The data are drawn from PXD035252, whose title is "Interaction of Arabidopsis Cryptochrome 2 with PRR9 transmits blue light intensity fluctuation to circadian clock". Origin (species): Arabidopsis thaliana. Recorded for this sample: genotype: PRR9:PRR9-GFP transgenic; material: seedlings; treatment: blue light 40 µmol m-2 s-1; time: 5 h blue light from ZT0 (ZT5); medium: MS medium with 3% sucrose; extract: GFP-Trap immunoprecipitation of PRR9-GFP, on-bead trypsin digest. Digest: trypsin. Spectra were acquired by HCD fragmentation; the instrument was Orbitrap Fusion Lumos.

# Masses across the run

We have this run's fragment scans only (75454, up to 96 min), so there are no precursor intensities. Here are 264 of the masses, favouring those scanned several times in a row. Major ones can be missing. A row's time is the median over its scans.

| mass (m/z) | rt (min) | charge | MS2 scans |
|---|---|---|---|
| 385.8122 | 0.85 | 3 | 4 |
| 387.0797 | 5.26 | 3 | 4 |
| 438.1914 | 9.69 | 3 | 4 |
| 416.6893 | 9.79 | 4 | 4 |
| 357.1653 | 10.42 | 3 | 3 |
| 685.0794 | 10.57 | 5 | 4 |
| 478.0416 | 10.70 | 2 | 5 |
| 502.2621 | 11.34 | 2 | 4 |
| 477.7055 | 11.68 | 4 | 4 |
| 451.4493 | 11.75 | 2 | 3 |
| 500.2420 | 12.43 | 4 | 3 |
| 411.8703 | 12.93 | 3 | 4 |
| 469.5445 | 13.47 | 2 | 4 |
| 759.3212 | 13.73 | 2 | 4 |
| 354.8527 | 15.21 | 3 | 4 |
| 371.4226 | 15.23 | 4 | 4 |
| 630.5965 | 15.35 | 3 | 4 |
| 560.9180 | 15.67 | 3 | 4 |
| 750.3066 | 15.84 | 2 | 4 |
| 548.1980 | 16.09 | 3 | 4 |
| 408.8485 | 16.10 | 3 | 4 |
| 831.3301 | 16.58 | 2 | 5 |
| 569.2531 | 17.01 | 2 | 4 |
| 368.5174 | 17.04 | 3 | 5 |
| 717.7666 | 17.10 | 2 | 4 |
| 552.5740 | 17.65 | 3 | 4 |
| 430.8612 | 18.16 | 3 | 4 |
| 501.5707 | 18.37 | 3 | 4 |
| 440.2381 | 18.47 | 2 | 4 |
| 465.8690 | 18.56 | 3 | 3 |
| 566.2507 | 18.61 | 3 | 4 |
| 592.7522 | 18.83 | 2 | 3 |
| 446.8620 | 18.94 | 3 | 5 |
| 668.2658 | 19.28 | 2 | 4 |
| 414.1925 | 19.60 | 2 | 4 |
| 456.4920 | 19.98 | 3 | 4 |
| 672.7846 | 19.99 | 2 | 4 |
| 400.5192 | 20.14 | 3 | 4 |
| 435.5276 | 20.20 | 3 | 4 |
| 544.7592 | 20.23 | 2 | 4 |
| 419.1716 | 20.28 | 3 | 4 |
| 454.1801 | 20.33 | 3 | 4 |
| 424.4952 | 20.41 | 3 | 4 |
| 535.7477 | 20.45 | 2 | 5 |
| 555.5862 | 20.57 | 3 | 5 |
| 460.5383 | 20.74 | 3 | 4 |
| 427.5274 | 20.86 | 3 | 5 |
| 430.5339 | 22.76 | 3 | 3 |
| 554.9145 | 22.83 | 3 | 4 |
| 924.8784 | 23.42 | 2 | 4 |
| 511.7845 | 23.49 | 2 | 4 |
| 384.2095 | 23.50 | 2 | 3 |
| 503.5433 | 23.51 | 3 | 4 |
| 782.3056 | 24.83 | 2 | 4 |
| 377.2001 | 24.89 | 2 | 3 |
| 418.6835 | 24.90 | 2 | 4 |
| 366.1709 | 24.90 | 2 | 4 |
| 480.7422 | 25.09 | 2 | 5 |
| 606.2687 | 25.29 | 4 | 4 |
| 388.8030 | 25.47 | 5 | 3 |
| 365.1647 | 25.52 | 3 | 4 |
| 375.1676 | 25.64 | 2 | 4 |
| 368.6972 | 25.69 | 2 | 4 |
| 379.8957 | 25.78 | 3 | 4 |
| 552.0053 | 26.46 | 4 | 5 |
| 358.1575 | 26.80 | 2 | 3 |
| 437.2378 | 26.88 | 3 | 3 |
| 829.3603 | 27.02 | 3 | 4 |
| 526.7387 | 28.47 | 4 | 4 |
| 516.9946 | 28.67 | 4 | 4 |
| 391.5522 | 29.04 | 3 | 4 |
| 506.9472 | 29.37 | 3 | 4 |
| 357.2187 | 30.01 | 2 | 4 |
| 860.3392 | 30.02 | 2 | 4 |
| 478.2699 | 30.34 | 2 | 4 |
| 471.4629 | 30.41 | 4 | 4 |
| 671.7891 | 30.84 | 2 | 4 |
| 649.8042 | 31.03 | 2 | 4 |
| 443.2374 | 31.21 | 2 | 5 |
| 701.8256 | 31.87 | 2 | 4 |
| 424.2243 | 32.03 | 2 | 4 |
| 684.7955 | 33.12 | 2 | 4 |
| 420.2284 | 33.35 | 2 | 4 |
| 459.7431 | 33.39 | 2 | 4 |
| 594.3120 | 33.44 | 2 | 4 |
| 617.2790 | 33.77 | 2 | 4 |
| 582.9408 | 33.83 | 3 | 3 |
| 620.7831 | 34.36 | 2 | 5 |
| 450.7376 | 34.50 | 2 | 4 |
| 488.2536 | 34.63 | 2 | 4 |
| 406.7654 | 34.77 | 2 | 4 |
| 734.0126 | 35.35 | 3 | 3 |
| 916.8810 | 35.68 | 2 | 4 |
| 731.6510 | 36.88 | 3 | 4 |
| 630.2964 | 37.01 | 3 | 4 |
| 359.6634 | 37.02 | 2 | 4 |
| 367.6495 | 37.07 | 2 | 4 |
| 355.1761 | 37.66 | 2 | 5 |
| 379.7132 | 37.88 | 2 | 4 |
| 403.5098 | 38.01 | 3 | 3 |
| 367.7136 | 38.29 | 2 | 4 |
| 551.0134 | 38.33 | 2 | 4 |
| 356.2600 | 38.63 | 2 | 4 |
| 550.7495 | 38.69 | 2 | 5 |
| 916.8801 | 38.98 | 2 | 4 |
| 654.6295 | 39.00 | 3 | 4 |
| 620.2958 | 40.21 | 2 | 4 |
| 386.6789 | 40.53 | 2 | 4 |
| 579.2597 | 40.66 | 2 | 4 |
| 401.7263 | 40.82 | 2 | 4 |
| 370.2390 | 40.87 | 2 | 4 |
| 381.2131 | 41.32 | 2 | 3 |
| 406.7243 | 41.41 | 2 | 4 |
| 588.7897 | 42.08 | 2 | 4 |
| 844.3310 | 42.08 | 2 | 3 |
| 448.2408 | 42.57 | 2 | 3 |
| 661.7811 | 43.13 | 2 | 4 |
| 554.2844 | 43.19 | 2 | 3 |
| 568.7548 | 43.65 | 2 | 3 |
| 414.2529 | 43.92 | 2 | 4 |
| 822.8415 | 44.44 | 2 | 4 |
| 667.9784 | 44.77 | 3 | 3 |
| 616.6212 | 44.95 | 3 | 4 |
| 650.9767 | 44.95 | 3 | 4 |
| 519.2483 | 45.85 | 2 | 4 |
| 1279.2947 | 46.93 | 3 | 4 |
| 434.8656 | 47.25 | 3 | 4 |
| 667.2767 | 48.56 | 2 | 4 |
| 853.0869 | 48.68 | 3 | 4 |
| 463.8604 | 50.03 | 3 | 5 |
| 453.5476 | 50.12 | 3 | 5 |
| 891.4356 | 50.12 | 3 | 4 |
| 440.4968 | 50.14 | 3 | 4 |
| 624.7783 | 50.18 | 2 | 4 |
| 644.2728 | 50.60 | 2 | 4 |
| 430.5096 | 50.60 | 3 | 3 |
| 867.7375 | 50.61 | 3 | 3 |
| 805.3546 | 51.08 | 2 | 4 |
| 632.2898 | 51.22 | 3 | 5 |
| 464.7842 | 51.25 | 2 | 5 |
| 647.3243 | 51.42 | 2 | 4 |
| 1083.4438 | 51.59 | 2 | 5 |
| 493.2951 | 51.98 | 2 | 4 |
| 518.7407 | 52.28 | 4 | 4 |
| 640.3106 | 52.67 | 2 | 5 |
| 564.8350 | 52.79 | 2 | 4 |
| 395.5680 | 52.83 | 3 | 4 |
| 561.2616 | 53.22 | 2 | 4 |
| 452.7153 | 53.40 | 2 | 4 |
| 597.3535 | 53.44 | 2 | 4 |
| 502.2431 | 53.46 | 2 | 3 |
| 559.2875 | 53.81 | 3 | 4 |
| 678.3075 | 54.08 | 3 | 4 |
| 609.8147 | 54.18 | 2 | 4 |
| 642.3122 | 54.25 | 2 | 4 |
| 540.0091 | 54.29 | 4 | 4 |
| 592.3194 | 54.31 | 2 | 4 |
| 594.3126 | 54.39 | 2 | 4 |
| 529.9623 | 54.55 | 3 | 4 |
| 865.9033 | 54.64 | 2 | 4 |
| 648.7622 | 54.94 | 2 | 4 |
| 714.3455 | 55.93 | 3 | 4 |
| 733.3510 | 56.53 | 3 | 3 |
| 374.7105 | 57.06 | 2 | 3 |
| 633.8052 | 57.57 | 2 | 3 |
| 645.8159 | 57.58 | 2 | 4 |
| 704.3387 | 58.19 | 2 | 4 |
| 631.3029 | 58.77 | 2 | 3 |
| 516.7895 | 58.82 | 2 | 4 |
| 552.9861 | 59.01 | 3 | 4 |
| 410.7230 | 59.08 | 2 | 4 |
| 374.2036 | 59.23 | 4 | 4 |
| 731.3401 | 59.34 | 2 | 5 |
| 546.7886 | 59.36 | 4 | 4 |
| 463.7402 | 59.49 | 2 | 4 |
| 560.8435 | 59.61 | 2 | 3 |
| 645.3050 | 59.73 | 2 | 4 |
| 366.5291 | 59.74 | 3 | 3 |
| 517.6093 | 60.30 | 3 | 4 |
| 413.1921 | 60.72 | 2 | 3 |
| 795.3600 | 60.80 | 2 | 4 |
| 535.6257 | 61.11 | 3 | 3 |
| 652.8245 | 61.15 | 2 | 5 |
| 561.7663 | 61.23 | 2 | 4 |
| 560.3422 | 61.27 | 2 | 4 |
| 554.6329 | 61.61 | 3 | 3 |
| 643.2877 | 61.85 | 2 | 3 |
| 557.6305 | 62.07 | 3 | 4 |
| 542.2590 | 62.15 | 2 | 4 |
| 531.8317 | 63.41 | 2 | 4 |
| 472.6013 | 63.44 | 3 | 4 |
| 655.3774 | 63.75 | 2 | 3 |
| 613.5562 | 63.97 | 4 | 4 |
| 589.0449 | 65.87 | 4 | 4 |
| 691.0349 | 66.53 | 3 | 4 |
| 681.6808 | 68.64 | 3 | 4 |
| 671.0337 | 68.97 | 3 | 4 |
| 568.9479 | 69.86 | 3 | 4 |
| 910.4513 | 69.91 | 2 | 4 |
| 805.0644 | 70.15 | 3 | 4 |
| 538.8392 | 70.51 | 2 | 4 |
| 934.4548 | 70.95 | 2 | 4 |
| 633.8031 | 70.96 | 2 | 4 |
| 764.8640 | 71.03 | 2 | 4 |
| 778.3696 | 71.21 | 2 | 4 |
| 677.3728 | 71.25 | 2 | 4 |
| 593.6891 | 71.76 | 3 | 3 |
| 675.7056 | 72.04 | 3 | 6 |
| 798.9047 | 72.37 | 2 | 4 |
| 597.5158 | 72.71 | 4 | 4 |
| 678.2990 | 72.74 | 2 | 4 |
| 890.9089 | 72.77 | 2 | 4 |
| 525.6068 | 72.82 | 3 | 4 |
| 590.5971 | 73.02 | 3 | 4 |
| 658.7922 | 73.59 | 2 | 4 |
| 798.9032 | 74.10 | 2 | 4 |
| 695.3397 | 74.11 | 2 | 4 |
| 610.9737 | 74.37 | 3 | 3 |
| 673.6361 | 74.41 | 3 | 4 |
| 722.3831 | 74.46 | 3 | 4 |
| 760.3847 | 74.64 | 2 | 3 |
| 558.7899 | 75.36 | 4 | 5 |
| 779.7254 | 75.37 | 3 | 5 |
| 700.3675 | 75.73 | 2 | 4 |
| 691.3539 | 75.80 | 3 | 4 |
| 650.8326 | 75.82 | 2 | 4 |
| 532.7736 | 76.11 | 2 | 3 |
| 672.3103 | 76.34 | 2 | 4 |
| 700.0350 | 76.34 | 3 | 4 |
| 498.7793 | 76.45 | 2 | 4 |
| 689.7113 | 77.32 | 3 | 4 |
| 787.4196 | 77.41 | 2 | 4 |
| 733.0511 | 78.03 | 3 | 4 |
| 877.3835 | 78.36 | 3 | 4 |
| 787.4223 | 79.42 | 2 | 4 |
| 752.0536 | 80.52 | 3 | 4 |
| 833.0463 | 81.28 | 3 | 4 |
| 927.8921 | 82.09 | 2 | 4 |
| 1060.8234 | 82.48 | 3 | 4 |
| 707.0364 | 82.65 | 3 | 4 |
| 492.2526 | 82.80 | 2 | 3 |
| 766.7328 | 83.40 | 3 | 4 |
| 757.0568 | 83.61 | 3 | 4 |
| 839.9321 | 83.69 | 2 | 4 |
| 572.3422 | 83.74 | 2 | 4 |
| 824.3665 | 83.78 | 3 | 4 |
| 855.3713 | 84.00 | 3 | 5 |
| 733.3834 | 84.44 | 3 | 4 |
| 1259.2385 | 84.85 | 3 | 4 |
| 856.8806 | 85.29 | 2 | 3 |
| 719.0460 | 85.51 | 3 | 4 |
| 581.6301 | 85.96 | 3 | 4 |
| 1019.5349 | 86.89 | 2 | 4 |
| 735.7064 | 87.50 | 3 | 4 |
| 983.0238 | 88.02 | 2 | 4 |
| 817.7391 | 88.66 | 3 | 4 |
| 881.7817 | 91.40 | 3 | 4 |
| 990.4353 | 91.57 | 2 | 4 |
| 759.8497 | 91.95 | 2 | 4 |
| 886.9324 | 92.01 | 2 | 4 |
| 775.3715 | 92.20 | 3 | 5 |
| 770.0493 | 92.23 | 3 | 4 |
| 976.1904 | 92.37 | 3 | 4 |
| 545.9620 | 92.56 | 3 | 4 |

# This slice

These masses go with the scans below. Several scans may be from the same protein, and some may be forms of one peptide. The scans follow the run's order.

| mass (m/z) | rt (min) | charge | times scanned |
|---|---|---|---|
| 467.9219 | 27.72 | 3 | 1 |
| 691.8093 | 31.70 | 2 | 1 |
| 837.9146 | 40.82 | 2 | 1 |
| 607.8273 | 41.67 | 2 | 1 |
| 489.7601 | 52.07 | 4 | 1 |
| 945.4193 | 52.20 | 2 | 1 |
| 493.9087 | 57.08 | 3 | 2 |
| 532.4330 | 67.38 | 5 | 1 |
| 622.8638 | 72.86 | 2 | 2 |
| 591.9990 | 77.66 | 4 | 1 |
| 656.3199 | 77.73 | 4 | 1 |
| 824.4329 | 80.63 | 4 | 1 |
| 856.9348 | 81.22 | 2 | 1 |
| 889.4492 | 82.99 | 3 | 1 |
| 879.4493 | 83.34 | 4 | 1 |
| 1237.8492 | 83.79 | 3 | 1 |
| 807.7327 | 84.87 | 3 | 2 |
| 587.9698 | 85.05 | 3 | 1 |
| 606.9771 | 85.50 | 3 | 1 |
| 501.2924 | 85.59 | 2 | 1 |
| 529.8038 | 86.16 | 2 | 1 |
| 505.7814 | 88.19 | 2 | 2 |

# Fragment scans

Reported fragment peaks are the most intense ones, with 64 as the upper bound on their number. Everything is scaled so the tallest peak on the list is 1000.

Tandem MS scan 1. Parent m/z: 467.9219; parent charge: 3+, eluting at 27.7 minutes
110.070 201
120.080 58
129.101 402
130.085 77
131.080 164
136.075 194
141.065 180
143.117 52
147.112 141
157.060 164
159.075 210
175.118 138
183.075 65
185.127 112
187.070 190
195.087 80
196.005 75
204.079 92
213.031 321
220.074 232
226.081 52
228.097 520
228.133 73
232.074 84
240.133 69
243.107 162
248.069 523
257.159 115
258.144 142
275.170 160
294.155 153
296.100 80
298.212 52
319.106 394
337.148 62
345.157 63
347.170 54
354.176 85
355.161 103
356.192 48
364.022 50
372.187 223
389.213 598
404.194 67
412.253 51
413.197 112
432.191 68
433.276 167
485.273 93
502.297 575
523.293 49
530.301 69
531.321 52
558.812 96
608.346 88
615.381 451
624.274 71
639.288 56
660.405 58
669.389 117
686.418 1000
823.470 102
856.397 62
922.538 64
Candidate: GEVGHVYNIGTKK (0.99)
Explained peaks:
- 110.07: imm. H
- 129.10: y_1-H2O
- 130.09: y_1-NH3
- 136.08: imm. Y
- 147.11: y_1
- 159.08: a_2
- 187.07: b_2
- 258.14: a_3
- 433.28: y_4
- 530.30: y_9++
- 558.81: y_10++
- 608.35: y_11++
- 660.41: y_6
- 823.47: y_7
- 856.40: b_8
- 922.54: y_8
Looks chimeric with: SC[+57.0215]ALINQK [z=2] - b_2 248.07, y_2 275.17, b_3 319.11, y_3 389.21, b_4 432.19, y_4 502.30, y_5 615.38, y_6 686.42

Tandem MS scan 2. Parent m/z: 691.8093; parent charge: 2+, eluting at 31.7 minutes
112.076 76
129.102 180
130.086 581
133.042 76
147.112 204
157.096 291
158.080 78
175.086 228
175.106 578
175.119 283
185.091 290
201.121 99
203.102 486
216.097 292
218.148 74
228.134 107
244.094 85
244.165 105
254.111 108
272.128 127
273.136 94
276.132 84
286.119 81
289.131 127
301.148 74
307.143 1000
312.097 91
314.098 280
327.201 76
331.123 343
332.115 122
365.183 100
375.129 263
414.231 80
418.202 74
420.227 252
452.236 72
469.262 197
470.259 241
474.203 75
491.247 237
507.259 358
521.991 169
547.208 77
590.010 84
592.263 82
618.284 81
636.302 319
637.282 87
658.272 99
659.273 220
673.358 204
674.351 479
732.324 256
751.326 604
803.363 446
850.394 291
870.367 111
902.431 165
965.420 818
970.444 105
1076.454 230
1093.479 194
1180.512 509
Candidate: TTSQDVDESIC[+57.0215]K (0.99)
Explained peaks:
- 129.10: y_1-H2O
- 130.09: y_1-NH3
- 133.04: imm. C(cam)
- 147.11: y_1
- 175.11: a_2
- 185.09: b_2-H2O
- 201.12: internal SI
- 203.10: b_2
- 216.10: internal SQ
- 244.09: internal QD
- 289.13: y_2-H2O
- 307.14: y_2
- 331.12: internal SQD
- 420.23: y_3
- 474.20: y_8-H2O++
- 507.26: y_4
- 618.28: y_5-H2O
- 636.30: y_5
- 751.33: y_6
- 850.39: y_7
- 965.42: y_8
- 1093.48: y_9
- 1180.51: y_10

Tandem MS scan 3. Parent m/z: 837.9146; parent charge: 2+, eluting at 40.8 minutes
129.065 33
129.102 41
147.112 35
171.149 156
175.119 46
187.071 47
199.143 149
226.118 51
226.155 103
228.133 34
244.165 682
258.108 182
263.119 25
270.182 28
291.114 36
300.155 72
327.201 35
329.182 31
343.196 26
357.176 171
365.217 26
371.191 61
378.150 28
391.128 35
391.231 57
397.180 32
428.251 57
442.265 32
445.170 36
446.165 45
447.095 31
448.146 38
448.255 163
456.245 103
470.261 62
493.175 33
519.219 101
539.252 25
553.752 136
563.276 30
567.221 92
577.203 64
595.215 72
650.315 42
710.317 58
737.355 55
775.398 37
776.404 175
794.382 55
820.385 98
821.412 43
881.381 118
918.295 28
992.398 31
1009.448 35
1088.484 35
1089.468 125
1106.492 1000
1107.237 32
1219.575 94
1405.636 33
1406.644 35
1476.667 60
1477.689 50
Candidate: VVAGEIPQGNGNSYNR (0.99)
Explained peaks:
- 129.07: internal AG
- 171.15: a_2
- 175.12: y_1
- 187.07: internal GE
- 199.14: b_2
- 226.12: internal PQ
- 228.13: internal VAG
- 258.11: internal AGE
- 270.18: b_3
- 300.16: internal GEI
- 327.20: b_4
- 357.18: internal VAGE
- 371.19: internal AGEI
- 397.18: internal PQGN
- 428.25: a_5
- 456.25: b_5
- 539.25: y_4
- 553.75: y_10++
- 710.32: y_6
- 881.38: y_8
- 992.40: y_9-NH3
- 1009.45: y_9
- 1088.48: y_10-H2O
- 1089.47: y_10-NH3
- 1106.49: y_10
- 1219.58: y_11
- 1405.64: y_13
- 1406.64: y_13 M+1
- 1476.67: y_14

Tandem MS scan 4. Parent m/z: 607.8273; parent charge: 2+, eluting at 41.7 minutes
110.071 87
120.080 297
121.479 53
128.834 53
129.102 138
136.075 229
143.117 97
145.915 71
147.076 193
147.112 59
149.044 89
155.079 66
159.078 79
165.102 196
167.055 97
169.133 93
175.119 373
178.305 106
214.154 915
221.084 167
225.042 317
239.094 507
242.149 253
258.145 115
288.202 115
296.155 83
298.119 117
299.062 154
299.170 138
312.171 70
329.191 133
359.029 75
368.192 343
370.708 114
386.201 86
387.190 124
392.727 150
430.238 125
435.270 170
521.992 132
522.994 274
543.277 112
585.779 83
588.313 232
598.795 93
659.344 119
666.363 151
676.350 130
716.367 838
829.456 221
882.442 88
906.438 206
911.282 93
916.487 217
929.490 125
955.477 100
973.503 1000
Candidate: [+57.0215]-ALGSIGAGTTPGR (0.70); none of these (0.30)
Explained peaks:
- 155.08: internal PG
- 159.08: internal GT
- 175.12: y_1
- 214.15: a_2
- 242.15: b_2
- 258.15: internal LGS
- 299.17: b_3
- 329.19: y_3
- 368.19: b_4-H2O
- 386.20: b_4
- 430.24: y_4
- 588.31: y_6
- 659.34: y_7
- 666.36: b_8-H2O
- 716.37: y_8
- 829.46: y_9
- 916.49: y_10
- 973.50: y_11

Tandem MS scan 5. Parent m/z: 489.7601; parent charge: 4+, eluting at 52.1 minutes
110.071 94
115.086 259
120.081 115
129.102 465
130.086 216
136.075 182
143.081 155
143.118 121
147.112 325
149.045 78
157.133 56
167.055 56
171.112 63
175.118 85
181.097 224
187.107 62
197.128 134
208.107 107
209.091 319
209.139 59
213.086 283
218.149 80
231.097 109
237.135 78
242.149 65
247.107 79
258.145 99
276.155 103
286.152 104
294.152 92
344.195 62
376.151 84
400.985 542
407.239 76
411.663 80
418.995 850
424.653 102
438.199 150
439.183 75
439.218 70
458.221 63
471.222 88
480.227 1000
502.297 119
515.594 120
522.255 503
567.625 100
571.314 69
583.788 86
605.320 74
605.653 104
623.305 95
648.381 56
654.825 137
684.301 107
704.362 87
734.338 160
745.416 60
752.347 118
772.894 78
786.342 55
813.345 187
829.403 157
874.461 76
Candidate: AALGVHVAAYEEDKAAAAAK (0.99)
Explained peaks:
- 110.07: imm. H
- 115.09: a_2
- 129.10: y_1-H2O
- 130.09: y_1-NH3
- 136.08: imm. Y
- 143.08: b_2
- 147.11: y_1
- 218.15: y_2
- 242.15: internal ALG
- 407.24: internal LGVH
- 502.30: y_6
- 515.59: y_15+++
- 567.63: y_17+++
- 583.79: y_11++
- 605.32: y_18+++
- 605.65: y_18+++ M+1
- 648.38: b_7
- 654.83: y_13++
- 704.36: y_14++
- 745.42: y_8
- 772.89: y_15++
- 874.46: y_9

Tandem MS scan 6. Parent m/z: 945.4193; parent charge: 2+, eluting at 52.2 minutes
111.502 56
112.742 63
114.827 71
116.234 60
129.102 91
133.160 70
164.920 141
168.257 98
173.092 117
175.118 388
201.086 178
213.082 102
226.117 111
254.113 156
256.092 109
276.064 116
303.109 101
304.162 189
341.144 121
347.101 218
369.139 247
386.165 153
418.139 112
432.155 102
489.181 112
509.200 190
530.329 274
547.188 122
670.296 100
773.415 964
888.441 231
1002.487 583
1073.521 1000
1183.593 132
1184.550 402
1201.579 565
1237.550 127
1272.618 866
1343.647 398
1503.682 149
Candidate: EAADC[+57.0215]AAQANDGGELLER (0.99)
Explained peaks:
- 173.09: a_2
- 175.12: y_1
- 201.09: b_2
- 254.11: b_3-H2O
- 276.06: internal DC[+57.0215]
- 303.11: internal C[+57.0215]AA
- 304.16: y_2
- 347.10: internal ADC[+57.0215]
- 369.14: b_4-H2O
- 418.14: internal AADC[+57.0215]
- 530.33: y_4
- 547.19: b_5
- 773.42: y_7
- 888.44: y_8
- 1002.49: y_9
- 1073.52: y_10
- 1184.55: y_11-NH3
- 1201.58: y_11
- 1272.62: y_12
- 1343.65: y_13
- 1503.68: y_14

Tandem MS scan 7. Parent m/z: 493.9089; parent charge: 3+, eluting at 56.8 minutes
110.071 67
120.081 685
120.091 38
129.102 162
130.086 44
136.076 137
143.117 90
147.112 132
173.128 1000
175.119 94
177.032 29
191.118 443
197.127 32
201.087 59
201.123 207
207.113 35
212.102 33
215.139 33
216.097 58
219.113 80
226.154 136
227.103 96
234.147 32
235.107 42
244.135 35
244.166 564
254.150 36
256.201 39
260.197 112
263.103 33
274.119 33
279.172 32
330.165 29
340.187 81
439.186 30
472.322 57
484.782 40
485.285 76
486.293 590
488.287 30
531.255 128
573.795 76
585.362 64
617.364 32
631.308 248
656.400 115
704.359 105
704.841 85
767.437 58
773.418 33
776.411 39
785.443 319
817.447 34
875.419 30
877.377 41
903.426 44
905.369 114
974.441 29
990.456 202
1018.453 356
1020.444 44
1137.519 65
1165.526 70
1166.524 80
Candidate: AFDDEERPYLPK (0.99)
Explained peaks:
- 120.08: imm. F
- 129.10: y_1-H2O
- 130.09: y_1-NH3
- 136.08: imm. Y
- 147.11: y_1
- 191.12: a_2
- 219.11: b_2
- 226.15: y_2-H2O
- 244.17: y_2
- 573.80: y_9++
- 617.36: y_5
- 631.31: y_10++
- 704.84: y_11++
Looks chimeric with: SIEAVPELK [z=2] - b_2 201.12, y_2 260.20, b_3 330.17, y_4 486.29, y_5 585.36, y_6 656.40, y_7 785.44

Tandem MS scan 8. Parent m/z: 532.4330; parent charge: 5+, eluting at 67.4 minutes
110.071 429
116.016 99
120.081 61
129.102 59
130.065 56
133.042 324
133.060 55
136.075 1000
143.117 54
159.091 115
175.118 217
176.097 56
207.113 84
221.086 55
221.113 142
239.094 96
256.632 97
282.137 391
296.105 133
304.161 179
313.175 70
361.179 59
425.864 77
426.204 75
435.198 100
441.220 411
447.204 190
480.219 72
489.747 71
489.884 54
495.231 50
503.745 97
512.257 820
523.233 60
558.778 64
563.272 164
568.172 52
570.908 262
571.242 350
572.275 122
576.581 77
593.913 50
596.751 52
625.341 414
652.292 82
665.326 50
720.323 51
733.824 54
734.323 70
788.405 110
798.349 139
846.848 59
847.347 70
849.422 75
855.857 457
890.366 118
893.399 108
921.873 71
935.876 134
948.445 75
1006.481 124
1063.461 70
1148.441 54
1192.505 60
Candidate: HRGPDWSGLHC[+57.0215]YEDC[+57.0215]YLAHER (0.99)
Explained peaks:
- 110.07: imm. H
- 133.04: imm. C(cam)
- 136.08: imm. Y
- 159.09: imm. W
- 175.12: y_1
- 176.10: b_3++
- 221.11: y_3++
- 256.63: y_4++
- 282.14: b_5++
- 304.16: y_2
- 313.18: y_5++
- 435.20: b_11+++
- 441.22: y_3
- 447.20: b_8++
- 495.23: y_4-NH3
- 503.75: b_9++
- 512.26: y_4
- 523.23: y_8-H2O++
- 563.27: b_5
- 568.17: internal C[+57.0215]YED
- 570.91: b_14+++
- 571.24: b_14+++ M+1
- 572.28: b_10++
- 596.75: y_9++
- 625.34: y_5
- 652.29: b_11++
- 733.82: b_12++
- 734.32: b_12++ M+1
- 788.41: y_6
- 798.35: b_13++
- 846.85: b_14-H2O++
- 847.35: b_14-NH3++
- 855.86: b_14++
- 893.40: b_8
- 935.88: b_15++
- 948.45: y_7
- 1006.48: b_9
- 1063.46: y_8
- 1192.51: y_9

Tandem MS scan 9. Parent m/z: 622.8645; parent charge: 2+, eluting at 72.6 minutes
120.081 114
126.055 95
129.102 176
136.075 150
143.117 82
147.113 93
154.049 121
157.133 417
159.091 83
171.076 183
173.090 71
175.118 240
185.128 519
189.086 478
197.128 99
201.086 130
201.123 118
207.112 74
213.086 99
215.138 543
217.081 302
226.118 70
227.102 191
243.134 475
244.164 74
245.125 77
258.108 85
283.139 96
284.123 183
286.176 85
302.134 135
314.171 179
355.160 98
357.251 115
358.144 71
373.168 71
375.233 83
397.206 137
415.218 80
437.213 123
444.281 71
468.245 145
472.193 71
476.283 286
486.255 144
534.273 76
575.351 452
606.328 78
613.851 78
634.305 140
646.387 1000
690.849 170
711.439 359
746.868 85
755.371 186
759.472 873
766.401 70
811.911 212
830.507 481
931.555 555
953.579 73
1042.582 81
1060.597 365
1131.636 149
Candidate: LAETAIAVTLSR (0.99)
Explained peaks:
- 157.13: a_2
- 173.09: internal TA
- 175.12: y_1
- 185.13: b_2
- 197.13: internal TL-H2O
- 201.09: internal AE
- 201.12: internal VT
- 215.14: internal TL
- 245.13: y_2-NH3
- 284.12: internal AET-H2O
- 286.18: a_3
- 302.13: internal AET
- 314.17: b_3
- 373.17: internal AETA
- 375.23: y_3
- 397.21: b_4-H2O
- 415.22: b_4
- 468.25: b_5-H2O
- 476.28: y_4
- 486.26: b_5
- 575.35: y_5
- 613.85: precursor-H2O++
- 646.39: y_6
- 759.47: y_7
- 830.51: y_8
- 931.56: y_9
- 1042.58: y_10-H2O
- 1060.60: y_10
- 1131.64: y_11

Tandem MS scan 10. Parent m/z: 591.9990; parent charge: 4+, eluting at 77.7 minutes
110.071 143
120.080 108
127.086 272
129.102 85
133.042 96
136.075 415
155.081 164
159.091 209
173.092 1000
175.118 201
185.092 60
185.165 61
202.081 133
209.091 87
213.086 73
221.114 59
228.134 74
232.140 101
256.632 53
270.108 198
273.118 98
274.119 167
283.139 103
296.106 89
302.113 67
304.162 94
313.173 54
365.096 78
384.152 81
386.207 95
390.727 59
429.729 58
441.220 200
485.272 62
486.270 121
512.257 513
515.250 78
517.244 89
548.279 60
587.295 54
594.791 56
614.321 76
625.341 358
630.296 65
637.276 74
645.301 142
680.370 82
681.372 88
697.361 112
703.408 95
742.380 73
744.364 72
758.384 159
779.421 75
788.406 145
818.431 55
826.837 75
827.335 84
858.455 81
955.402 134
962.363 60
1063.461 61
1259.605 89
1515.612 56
Compared with scan 8, this peptide measures about 293.16 Da lighter. Recurring here: that scan's y_3, y_3++, y_4, y_4++, y_5, y_5++, y_6 and y_8. Shifted by that mass: scan 8's b_5 to 270.11 (b_3 here).
Candidate: GPDWSGLHC[+57.0215]YEDC[+57.0215]YLAHER (0.99)
Explained peaks:
- 110.07: imm. H
- 127.09: a_2
- 133.04: imm. C(cam)
- 136.08: imm. Y
- 155.08: b_2
- 159.09: imm. W
- 175.12: y_1
- 185.09: internal PD-CO
- 213.09: internal PD
- 221.11: y_3++
- 256.63: y_4++
- 270.11: b_3
- 274.12: internal WS
- 302.11: internal DW
- 304.16: y_2
- 313.17: y_5++
- 441.22: y_3
- 512.26: y_4
- 625.34: y_5
- 637.28: y_15+++
- 788.41: y_6
- 826.84: y_12++
- 827.34: y_12++ M+1
- 955.40: y_15++
- 1063.46: y_8
- 1515.61: y_11

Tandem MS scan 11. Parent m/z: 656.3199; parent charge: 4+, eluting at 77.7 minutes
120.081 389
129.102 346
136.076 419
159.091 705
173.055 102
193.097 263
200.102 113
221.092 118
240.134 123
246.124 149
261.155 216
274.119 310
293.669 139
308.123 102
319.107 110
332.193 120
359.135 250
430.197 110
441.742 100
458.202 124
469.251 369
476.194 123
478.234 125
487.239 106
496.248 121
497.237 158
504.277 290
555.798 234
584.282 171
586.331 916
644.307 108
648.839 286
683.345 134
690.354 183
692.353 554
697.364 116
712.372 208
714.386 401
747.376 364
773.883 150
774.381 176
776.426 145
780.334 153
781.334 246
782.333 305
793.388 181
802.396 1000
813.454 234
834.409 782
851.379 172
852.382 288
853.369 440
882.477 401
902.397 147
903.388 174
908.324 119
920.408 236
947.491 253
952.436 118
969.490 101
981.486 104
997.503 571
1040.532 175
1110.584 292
Candidate: QKEQFSDGVGYSWIDGLKDHANK (0.99)
Explained peaks:
- 120.08: b_2-H2O++
- 129.10: y_1-H2O
- 136.08: imm. Y
- 159.09: imm. W
- 173.06: internal DG
- 193.10: internal GY-CO
- 221.09: internal GY
- 240.13: b_2-NH3
- 246.12: internal SW-CO
- 261.16: y_2
- 274.12: internal SW
- 308.12: internal GYS
- 332.19: y_3
- 441.74: y_8++
- 469.25: y_4
- 496.25: b_4-H2O
- 497.24: b_4-NH3
- 555.80: y_10++
- 584.28: y_5
- 644.31: b_5-NH3
- 648.84: y_11++
- 683.35: y_12-H2O++
- 692.35: y_12++
- 712.37: y_6
- 773.88: y_13++
- 774.38: y_13++ M+1
- 793.39: y_14-H2O++
- 802.40: y_14++
- 882.48: y_8
- 902.40: b_8-H2O
- 903.39: b_8-NH3
- 920.41: b_8
- 997.50: y_9
- 1110.58: y_10

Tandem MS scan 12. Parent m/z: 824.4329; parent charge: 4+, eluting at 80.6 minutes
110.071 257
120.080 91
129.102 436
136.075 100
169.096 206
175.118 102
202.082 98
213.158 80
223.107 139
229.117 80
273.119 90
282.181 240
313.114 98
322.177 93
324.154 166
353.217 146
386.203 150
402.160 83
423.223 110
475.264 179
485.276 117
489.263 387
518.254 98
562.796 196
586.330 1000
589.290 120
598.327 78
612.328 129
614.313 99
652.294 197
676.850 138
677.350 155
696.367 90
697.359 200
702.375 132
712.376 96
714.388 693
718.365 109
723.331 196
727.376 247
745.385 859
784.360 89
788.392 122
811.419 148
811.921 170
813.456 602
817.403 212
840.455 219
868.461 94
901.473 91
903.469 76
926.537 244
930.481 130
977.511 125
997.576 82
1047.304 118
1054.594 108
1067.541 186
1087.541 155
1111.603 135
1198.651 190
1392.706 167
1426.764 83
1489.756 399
Candidate: KLAGDQNLHFVETPALAPPEVHIDIADQQK (0.99)
Explained peaks:
- 110.07: imm. H
- 120.08: imm. F
- 129.10: y_1-H2O
- 282.18: internal PAL
- 324.15: internal PPE
- 353.22: b_4-NH3
- 386.20: y_3-NH3
- 423.22: internal PPEV
- 485.28: b_5
- 489.26: b_9++
- 518.25: y_4
- 562.80: b_10++
- 589.29: y_5
- 612.33: b_11++
- 676.85: b_12++
- 677.35: b_12++ M+1
- 702.38: y_6
- 718.37: b_13-H2O++
- 727.38: b_7
- 745.39: y_13++
- 811.42: b_15++
- 811.92: b_15++ M+1
- 817.40: y_7
- 840.46: b_8
- 903.47: b_17++
- 930.48: y_8
- 977.51: b_9
- 1067.54: y_9
- 1392.71: y_12
- 1489.76: y_13

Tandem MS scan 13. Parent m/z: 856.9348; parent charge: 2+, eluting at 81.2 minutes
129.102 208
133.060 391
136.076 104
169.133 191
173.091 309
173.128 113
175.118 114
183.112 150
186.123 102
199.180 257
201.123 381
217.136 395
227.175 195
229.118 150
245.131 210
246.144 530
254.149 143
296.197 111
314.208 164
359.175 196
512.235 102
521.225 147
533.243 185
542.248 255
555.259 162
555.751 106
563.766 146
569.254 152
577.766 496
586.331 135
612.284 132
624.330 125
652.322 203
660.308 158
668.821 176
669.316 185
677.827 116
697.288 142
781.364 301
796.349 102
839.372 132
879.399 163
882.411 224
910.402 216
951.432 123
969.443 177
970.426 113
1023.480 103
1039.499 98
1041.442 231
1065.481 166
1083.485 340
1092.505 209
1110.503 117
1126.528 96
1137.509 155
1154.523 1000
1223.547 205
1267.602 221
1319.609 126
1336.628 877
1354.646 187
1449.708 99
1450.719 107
Candidate: IMNVGHETSNALSLIN (0.99)
Explained peaks:
- 133.06: y_1
- 173.13: internal LS-CO
- 183.11: internal LS-H2O
- 199.18: internal LI-CO
- 201.12: internal LS
- 217.14: a_2
- 227.18: internal LI
- 229.12: y_2-NH3
- 245.13: b_2
- 246.14: y_2
- 296.20: internal LSL-H2O
- 314.21: internal LSL
- 359.18: b_3
- 533.24: b_10-H2O++
- 542.25: b_10++
- 569.25: b_11-NH3++
- 577.77: b_11++
- 624.33: a_6
- 652.32: b_6
- 668.82: b_13-H2O++
- 669.32: b_13-NH3++
- 677.83: b_13++
- 781.36: b_7
- 882.41: b_8
- 951.43: b_9-H2O
- 969.44: b_9
- 1065.48: b_10-H2O
- 1083.49: b_10
- 1126.53: a_11
- 1154.52: b_11
- 1267.60: b_12
- 1336.63: b_13-H2O
- 1354.65: b_13
- 1449.71: b_14-H2O
- 1450.72: b_14-H2O M+1

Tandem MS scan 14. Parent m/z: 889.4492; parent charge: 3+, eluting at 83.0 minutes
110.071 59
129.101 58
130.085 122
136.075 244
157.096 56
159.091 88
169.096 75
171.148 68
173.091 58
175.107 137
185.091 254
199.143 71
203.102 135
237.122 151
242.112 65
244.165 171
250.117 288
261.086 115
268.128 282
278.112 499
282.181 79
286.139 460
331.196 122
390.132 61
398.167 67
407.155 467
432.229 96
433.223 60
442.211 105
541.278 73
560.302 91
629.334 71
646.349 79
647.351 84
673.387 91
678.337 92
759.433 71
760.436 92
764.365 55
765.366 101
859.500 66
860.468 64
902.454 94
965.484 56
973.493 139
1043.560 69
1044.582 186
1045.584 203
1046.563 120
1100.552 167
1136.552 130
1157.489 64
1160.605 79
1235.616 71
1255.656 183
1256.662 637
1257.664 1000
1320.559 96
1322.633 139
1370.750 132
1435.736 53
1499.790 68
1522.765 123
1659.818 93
Candidate: TTTYPALC[+57.0215]VHSLSVYANDIQTSPK (0.90)
Explained peaks:
- 110.07: imm. H
- 129.10: y_1-H2O
- 130.09: y_1-NH3
- 136.08: imm. Y
- 157.10: y_3-H2O++
- 175.11: a_2
- 185.09: b_2-H2O
- 203.10: b_2
- 244.17: y_2
- 282.18: internal PAL
- 286.14: b_3-H2O
- 331.20: y_3
- 442.21: internal PALC[+57.0215]
- 541.28: internal PALC[+57.0215]V
- 560.30: y_5
- 673.39: y_6
- 678.34: internal PALC[+57.0215]VH
- 902.45: y_8
- 973.49: y_9
- 1100.55: y_20++
- 1136.55: y_10
- 1235.62: y_11
- 1435.74: y_13
- 1522.77: y_14
- 1659.82: y_15
Looks chimeric with: NYELPDGQVITIGAER [z=2] - b_2 278.11, b_3 407.16, y_6 646.35, y_7 759.43, y_12 1255.66

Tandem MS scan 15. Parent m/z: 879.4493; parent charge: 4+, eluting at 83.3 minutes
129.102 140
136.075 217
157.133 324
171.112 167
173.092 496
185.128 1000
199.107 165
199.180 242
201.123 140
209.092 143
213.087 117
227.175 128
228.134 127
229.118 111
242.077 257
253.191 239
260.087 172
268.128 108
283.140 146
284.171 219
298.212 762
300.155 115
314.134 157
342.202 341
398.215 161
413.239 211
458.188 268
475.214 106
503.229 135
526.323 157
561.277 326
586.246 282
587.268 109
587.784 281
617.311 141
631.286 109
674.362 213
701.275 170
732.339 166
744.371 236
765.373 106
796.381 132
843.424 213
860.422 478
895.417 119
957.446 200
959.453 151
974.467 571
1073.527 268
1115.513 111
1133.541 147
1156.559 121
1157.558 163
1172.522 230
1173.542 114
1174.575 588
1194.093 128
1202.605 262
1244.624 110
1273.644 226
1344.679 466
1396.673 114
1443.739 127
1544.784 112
Candidate: LAIIDPTSGDQPLYNEDKTVAVTVNGEIYNHK (0.99)
Explained peaks:
- 129.10: y_1-H2O
- 136.08: imm. Y
- 157.13: a_2
- 171.11: internal VA
- 185.13: b_2
- 199.11: internal PT
- 199.18: internal II-CO
- 201.12: internal TV
- 213.09: internal DP
- 227.18: internal II
- 229.12: internal ID
- 242.08: internal SGD-H2O
- 260.09: internal SGD
- 284.17: y_2
- 298.21: b_3
- 300.16: internal GEI
- 314.13: internal DPT
- 342.20: internal IID
- 398.22: y_3
- 413.24: internal AIID
- 458.19: internal PTSGD
- 526.32: b_5
- 561.28: y_4
- 586.25: internal PTSGDQ
- 674.36: y_5
- 860.42: y_7
- 957.45: y_8-NH3
- 974.47: y_8
- 1073.53: y_9
- 1156.56: y_10-H2O
- 1157.56: y_10-NH3
- 1174.58: y_10
- 1194.09: y_21-NH3++
- 1202.61: y_21++
- 1273.64: y_11
- 1344.68: y_12
- 1443.74: y_13
- 1544.78: y_14

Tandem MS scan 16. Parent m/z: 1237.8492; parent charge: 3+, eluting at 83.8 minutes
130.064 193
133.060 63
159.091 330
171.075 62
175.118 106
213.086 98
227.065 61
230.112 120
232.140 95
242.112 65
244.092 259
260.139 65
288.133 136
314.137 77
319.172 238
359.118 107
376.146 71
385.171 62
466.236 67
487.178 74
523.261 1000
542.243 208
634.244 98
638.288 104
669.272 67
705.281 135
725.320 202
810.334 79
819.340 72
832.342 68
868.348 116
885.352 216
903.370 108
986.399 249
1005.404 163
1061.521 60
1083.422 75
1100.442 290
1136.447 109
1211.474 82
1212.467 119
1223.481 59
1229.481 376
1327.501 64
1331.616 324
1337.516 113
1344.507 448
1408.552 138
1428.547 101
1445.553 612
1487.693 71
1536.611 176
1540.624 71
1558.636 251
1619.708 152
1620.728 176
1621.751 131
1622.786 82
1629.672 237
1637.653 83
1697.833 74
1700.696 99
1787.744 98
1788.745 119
Candidate: DQDQFAYHMSNAQTWTSAALTDENTC[+57.0215]SDGFSGR (0.99)
Explained peaks:
- 159.09: imm. W
- 175.12: y_1
- 227.07: b_2-NH3
- 230.11: internal QT
- 232.14: y_2
- 244.09: b_2
- 260.14: internal TW-CO
- 288.13: internal TW
- 319.17: y_3
- 359.12: b_3
- 466.24: y_4
- 487.18: b_4
- 523.26: y_5
- 634.24: b_5
- 638.29: y_6
- 705.28: b_6
- 725.32: y_7
- 810.33: b_14-H2O++
- 819.34: b_14++
- 868.35: b_7
- 885.35: y_8
- 903.37: b_15-H2O++
- 986.40: y_9
- 1005.40: b_8
- 1083.42: y_10-NH3
- 1100.44: y_10
- 1136.45: b_9
- 1211.47: y_11-H2O
- 1212.47: y_11-H2O M+1
- 1223.48: b_10
- 1229.48: y_11
- 1337.52: b_11
- 1344.51: y_12
- 1408.55: b_12
- 1445.55: y_13
- 1536.61: b_13
- 1540.62: y_14-H2O
- 1558.64: y_14
- 1629.67: y_15
- 1637.65: b_14
- 1787.74: y_17
- 1788.75: y_17 M+1

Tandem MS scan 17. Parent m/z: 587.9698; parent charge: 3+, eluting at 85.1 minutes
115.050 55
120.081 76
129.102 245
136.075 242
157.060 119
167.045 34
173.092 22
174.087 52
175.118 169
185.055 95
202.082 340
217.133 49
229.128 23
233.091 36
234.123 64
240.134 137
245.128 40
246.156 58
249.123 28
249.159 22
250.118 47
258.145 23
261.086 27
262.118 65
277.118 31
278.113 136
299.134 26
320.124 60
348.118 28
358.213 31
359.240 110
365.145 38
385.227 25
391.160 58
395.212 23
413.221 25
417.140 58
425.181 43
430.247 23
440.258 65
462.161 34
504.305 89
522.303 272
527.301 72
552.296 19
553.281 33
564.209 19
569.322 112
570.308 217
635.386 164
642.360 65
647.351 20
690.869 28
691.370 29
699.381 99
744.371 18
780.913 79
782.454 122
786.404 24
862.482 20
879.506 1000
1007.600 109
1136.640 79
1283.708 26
Candidate: SNYNFEKPFLYLAR (0.99)
Explained peaks:
- 120.08: imm. F
- 136.08: imm. Y
- 174.09: a_2
- 175.12: y_1
- 185.06: b_2-NH3
- 202.08: b_2
- 217.13: internal PF-CO
- 229.13: y_2-NH3
- 234.12: internal NF-CO
- 240.13: internal EK-H2O
- 245.13: internal PF
- 246.16: y_2
- 249.12: internal FE-CO
- 250.12: internal NY-CO
- 258.15: internal EK
- 262.12: internal NF
- 277.12: internal FE
- 278.11: internal NY
- 348.12: b_3-NH3
- 358.21: internal PFL
- 359.24: y_3
- 365.15: b_3
- 391.16: internal NFE
- 425.18: internal YNF
- 440.26: y_7++
- 462.16: b_4-NH3
- 504.31: y_8++
- 522.30: y_4
- 635.39: y_5
- 642.36: y_10++
- 690.87: y_11-NH3++
- 691.37: y_11-NH3++ M+1
- 699.38: y_11++
- 780.91: y_12++
- 782.45: y_6
- 862.48: y_7-NH3
- 879.51: y_7
- 1007.60: y_8
- 1136.64: y_9
- 1283.71: y_10

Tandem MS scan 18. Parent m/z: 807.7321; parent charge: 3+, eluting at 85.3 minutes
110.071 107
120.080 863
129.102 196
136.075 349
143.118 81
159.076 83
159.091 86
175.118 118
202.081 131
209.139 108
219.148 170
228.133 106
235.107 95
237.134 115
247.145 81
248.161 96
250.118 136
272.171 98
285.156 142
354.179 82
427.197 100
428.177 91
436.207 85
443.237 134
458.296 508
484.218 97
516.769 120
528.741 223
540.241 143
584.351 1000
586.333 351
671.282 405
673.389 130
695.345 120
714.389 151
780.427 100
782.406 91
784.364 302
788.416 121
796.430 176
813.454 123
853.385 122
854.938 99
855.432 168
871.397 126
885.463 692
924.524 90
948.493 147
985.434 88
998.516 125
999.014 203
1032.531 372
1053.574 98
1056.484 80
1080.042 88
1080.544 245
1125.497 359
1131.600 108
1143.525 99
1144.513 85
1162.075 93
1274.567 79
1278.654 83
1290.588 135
Candidate: HVSDTMLSNASFVFPDNTPLTK (0.99)
Explained peaks:
- 110.07: imm. H
- 120.08: imm. F
- 129.10: y_1-H2O
- 159.08: internal AS
- 202.08: internal SN
- 209.14: a_2
- 219.15: internal FV-CO
- 235.11: internal SF
- 237.13: b_2
- 247.15: internal FV
- 248.16: y_2
- 427.20: b_8-H2O++
- 428.18: internal PDNT
- 436.21: b_8++
- 443.24: y_8++
- 458.30: y_4
- 484.22: b_9-H2O++
- 516.77: y_9++
- 528.74: b_10++
- 540.24: b_5
- 671.28: b_6
- 673.39: y_6
- 784.36: b_7
- 788.42: y_7
- 853.39: b_8-H2O
- 871.40: b_8
- 885.46: y_8
- 985.43: b_9
- 1032.53: y_9
- 1056.48: b_10
- 1125.50: b_11-H2O
- 1131.60: y_10
- 1143.53: b_11
- 1278.65: y_11
- 1290.59: b_12

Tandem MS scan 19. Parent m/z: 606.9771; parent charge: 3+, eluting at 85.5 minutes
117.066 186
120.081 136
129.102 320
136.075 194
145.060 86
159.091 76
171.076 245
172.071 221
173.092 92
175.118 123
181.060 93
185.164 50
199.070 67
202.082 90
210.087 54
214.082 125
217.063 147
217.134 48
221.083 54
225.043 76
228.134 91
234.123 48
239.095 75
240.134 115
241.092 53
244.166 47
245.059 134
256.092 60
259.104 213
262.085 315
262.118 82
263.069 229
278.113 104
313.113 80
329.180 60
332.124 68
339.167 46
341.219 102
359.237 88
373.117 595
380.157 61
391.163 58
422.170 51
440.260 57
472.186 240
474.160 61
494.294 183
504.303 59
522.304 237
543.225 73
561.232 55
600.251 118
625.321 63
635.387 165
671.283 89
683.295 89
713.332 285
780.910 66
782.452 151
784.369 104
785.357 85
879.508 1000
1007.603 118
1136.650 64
Relative to scan 17, this peptide measures about 57.02 Da heavier. Shared peaks include scan 17's y_5, y_6, y_7, y_7++, y_8, y_8++, y_9 and y_12++. Moved by the same mass: that scan's b_2 to 259.10, b_3 to 422.17.
Candidate: [+57.0215]-SNYNFEKPFLYLAR (0.85); none of these (0.15)
Explained peaks:
- 117.07: a_1
- 120.08: imm. F
- 136.08: imm. Y
- 145.06: b_1
- 175.12: y_1
- 241.09: b_2-H2O
- 259.10: b_2
- 359.24: y_3
- 391.16: internal NFE
- 422.17: b_3
- 440.26: y_7++
- 504.30: y_8++
- 522.30: y_4
- 635.39: y_5
- 780.91: y_12++
- 782.45: y_6
- 879.51: y_7
- 1007.60: y_8
- 1136.65: y_9

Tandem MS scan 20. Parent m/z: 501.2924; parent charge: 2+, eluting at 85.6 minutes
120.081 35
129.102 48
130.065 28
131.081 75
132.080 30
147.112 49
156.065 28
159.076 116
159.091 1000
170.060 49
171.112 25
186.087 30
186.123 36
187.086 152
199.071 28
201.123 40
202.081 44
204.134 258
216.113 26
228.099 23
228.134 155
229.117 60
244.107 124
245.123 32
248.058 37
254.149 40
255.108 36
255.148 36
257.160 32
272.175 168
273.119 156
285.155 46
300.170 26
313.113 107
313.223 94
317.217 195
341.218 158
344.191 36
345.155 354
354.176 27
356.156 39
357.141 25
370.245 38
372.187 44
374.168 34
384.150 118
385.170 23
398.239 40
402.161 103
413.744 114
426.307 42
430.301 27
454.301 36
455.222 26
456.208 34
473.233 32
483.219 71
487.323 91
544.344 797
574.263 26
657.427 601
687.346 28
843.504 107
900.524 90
Candidate: TGWIGGLLGK (0.65); TGWLGGLLGK (0.30)
The sequence fits with Ile and with Leu.
Explained peaks (top candidate):
- 129.10: y_1-H2O
- 131.08: a_2
- 147.11: y_1
- 159.08: b_2
- 159.09: imm. W
- 171.11: internal IG
- 186.12: y_2-H2O
- 204.13: y_2
- 216.11: internal GW-CO
- 228.13: internal IGG
- 244.11: internal GW
- 272.18: internal WI-CO
- 300.17: internal WI
- 317.22: y_3
- 341.22: internal IGGL
- 345.16: b_3
- 413.74: y_8-NH3++
- 430.30: y_4
- 487.32: y_5
- 544.34: y_6
- 657.43: y_7
- 843.50: y_8
- 900.52: y_9

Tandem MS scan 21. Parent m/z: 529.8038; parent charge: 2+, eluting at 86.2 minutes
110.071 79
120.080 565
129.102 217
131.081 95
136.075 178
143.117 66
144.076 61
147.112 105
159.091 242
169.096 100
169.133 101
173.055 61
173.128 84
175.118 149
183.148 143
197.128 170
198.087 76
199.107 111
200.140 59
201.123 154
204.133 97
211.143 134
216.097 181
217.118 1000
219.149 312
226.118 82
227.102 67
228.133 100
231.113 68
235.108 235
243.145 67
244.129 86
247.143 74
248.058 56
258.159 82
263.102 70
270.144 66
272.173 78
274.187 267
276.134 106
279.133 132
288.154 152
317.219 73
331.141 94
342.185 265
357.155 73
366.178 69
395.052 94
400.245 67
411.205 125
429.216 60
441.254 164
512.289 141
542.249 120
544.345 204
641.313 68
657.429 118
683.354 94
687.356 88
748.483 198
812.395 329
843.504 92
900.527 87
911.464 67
Candidate: [+57.0215]-TGWIGGLLGK (0.50); [+57.0215]-TGWLGGLLGK (0.20); none of these (0.30)
The sequence fits with Ile and with Leu.
Explained peaks (top candidate):
- 129.10: y_1-H2O
- 131.08: a_1
- 147.11: y_1
- 159.09: imm. W
- 198.09: b_2-H2O
- 204.13: y_2
- 216.10: b_2
- 317.22: y_3
- 544.35: y_6
- 657.43: y_7
- 843.50: y_8
- 900.53: y_9

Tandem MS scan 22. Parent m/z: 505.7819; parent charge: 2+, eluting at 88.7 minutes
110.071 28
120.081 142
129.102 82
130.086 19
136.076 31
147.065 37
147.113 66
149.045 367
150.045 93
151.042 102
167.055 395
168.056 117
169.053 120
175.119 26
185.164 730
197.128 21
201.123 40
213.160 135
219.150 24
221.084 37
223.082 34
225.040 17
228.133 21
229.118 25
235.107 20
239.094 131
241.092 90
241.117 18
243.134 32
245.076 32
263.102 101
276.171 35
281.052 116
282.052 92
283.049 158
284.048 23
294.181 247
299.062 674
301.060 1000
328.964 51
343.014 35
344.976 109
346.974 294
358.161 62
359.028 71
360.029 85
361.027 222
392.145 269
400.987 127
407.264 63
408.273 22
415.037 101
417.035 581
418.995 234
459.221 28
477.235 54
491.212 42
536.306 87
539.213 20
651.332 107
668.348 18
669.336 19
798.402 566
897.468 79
Candidate: LVFDEIFK (0.99)
Explained peaks:
- 120.08: imm. F
- 129.10: y_1-H2O
- 130.09: y_1-NH3
- 147.11: y_1
- 185.16: a_2
- 213.16: b_2
- 276.17: y_2-H2O
- 294.18: y_2
- 358.16: internal DEI
- 392.15: internal FDE
- 407.26: y_3
- 491.21: internal VFDE
- 536.31: y_4
- 651.33: y_5
- 798.40: y_6
- 897.47: y_7

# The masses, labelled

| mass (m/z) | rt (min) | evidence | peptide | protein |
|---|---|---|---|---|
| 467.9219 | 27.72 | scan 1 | GEVGHVYNIGTKK | RHM1 |
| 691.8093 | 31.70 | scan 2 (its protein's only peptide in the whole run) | TTSQDVDESIC[+57.0215]K | RPS13B (rests on one peptide) |
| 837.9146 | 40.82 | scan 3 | VVAGEIPQGNGNSYNR | VIP1 |
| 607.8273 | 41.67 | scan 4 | [+57.0215]-ALGSIGAGTTPGR (uncertain) | RPL3A, if the peptide is right |
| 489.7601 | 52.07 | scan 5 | AALGVHVAAYEEDKAAAAAK | ASN2 |
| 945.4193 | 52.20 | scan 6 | EAADC[+57.0215]AAQANDGGELLER | VCL1 |
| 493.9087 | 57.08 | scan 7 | AFDDEERPYLPK | ASN2 (or a close relative) |
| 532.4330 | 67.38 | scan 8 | HRGPDWSGLHC[+57.0215]YEDC[+57.0215]YLAHER | ASN2 (or a close relative) |
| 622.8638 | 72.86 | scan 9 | LAETAIAVTLSR | Ripening-related protein-like (Q8L8T0) |
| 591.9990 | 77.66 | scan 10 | GPDWSGLHC[+57.0215]YEDC[+57.0215]YLAHER | ASN2 (or a close relative) |
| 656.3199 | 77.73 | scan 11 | QKEQFSDGVGYSWIDGLKDHANK | ASN2 (or a close relative) |
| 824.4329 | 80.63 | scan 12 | KLAGDQNLHFVETPALAPPEVHIDIADQQK | hypothetical protein (A0A7G2FBV7) |
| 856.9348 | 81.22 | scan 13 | IMNVGHETSNALSLIN | Ripening-related protein-like (Q8L8T0) |
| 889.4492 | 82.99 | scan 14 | TTTYPALC[+57.0215]VHSLSVYANDIQTSPK | Ripening-related protein-like (Q8L8T0) |
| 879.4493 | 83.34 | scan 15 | LAIIDPTSGDQPLYNEDKTVAVTVNGEIYNHK | ASN2 |
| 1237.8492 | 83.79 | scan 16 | DQDQFAYHMSNAQTWTSAALTDENTC[+57.0215]SDGFSGR | Ripening-related protein-like (Q8L8T0) |
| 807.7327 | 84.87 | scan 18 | HVSDTMLSNASFVFPDNTPLTK | ASN2 |
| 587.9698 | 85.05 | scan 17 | SNYNFEKPFLYLAR | hypothetical protein (A0A7G2FBV7) (or a close relative) |
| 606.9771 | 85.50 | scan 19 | [+57.0215]-SNYNFEKPFLYLAR | hypothetical protein (A0A7G2FBV7) (or a close relative) |
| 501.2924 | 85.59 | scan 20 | TGWIGGLLGK (I or L uncertain) | RHM1 (or a close relative) |
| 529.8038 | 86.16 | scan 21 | [+57.0215]-TGWIGGLLGK (uncertain) | RHM1 (or a close relative), if the peptide is right |
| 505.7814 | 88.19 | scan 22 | LVFDEIFK | RPL3A |

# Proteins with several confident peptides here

- Scans 1 and 20: 2 peptides of Trifunctional UDP-glucose 4,6-dehydratase/UDP-4-keto-6-deoxy-D-glucose 3,5-epimerase/UDP-4-keto-L-rhamnose-reductase RHM1 (RHM1, Q9SYM5). These scans cover residues 242-254 and 393-402 of its 669 residues. 1 of the peptides could also come from a close relative. Scan 21 may belong here too.
- Scans 5, 7, 8, 10, 11, 15 and 18: 7 peptides of Asparagine synthetase [glutamine-hydrolyzing] 2 (ASN2, Q9LV77). These scans cover residues 30-82, 432-443, 449-493 and 545-564 of its 578 residues. 4 of the peptides could also come from a close relative.
- Scans 9, 13, 14 and 16: 4 peptides of Ripening-related protein-like (Q8L8T0). These scans cover residues 45-68, 70-81, 135-167 and 181-196 of its 202 residues.
- Scans 12, 17 and 19: 2 peptides of hypothetical protein (AT9943_LOCUS19623, A0A7G2FBV7). These scans cover residues 555-598 of its 620 residues. 1 of the peptides could also come from a close relative.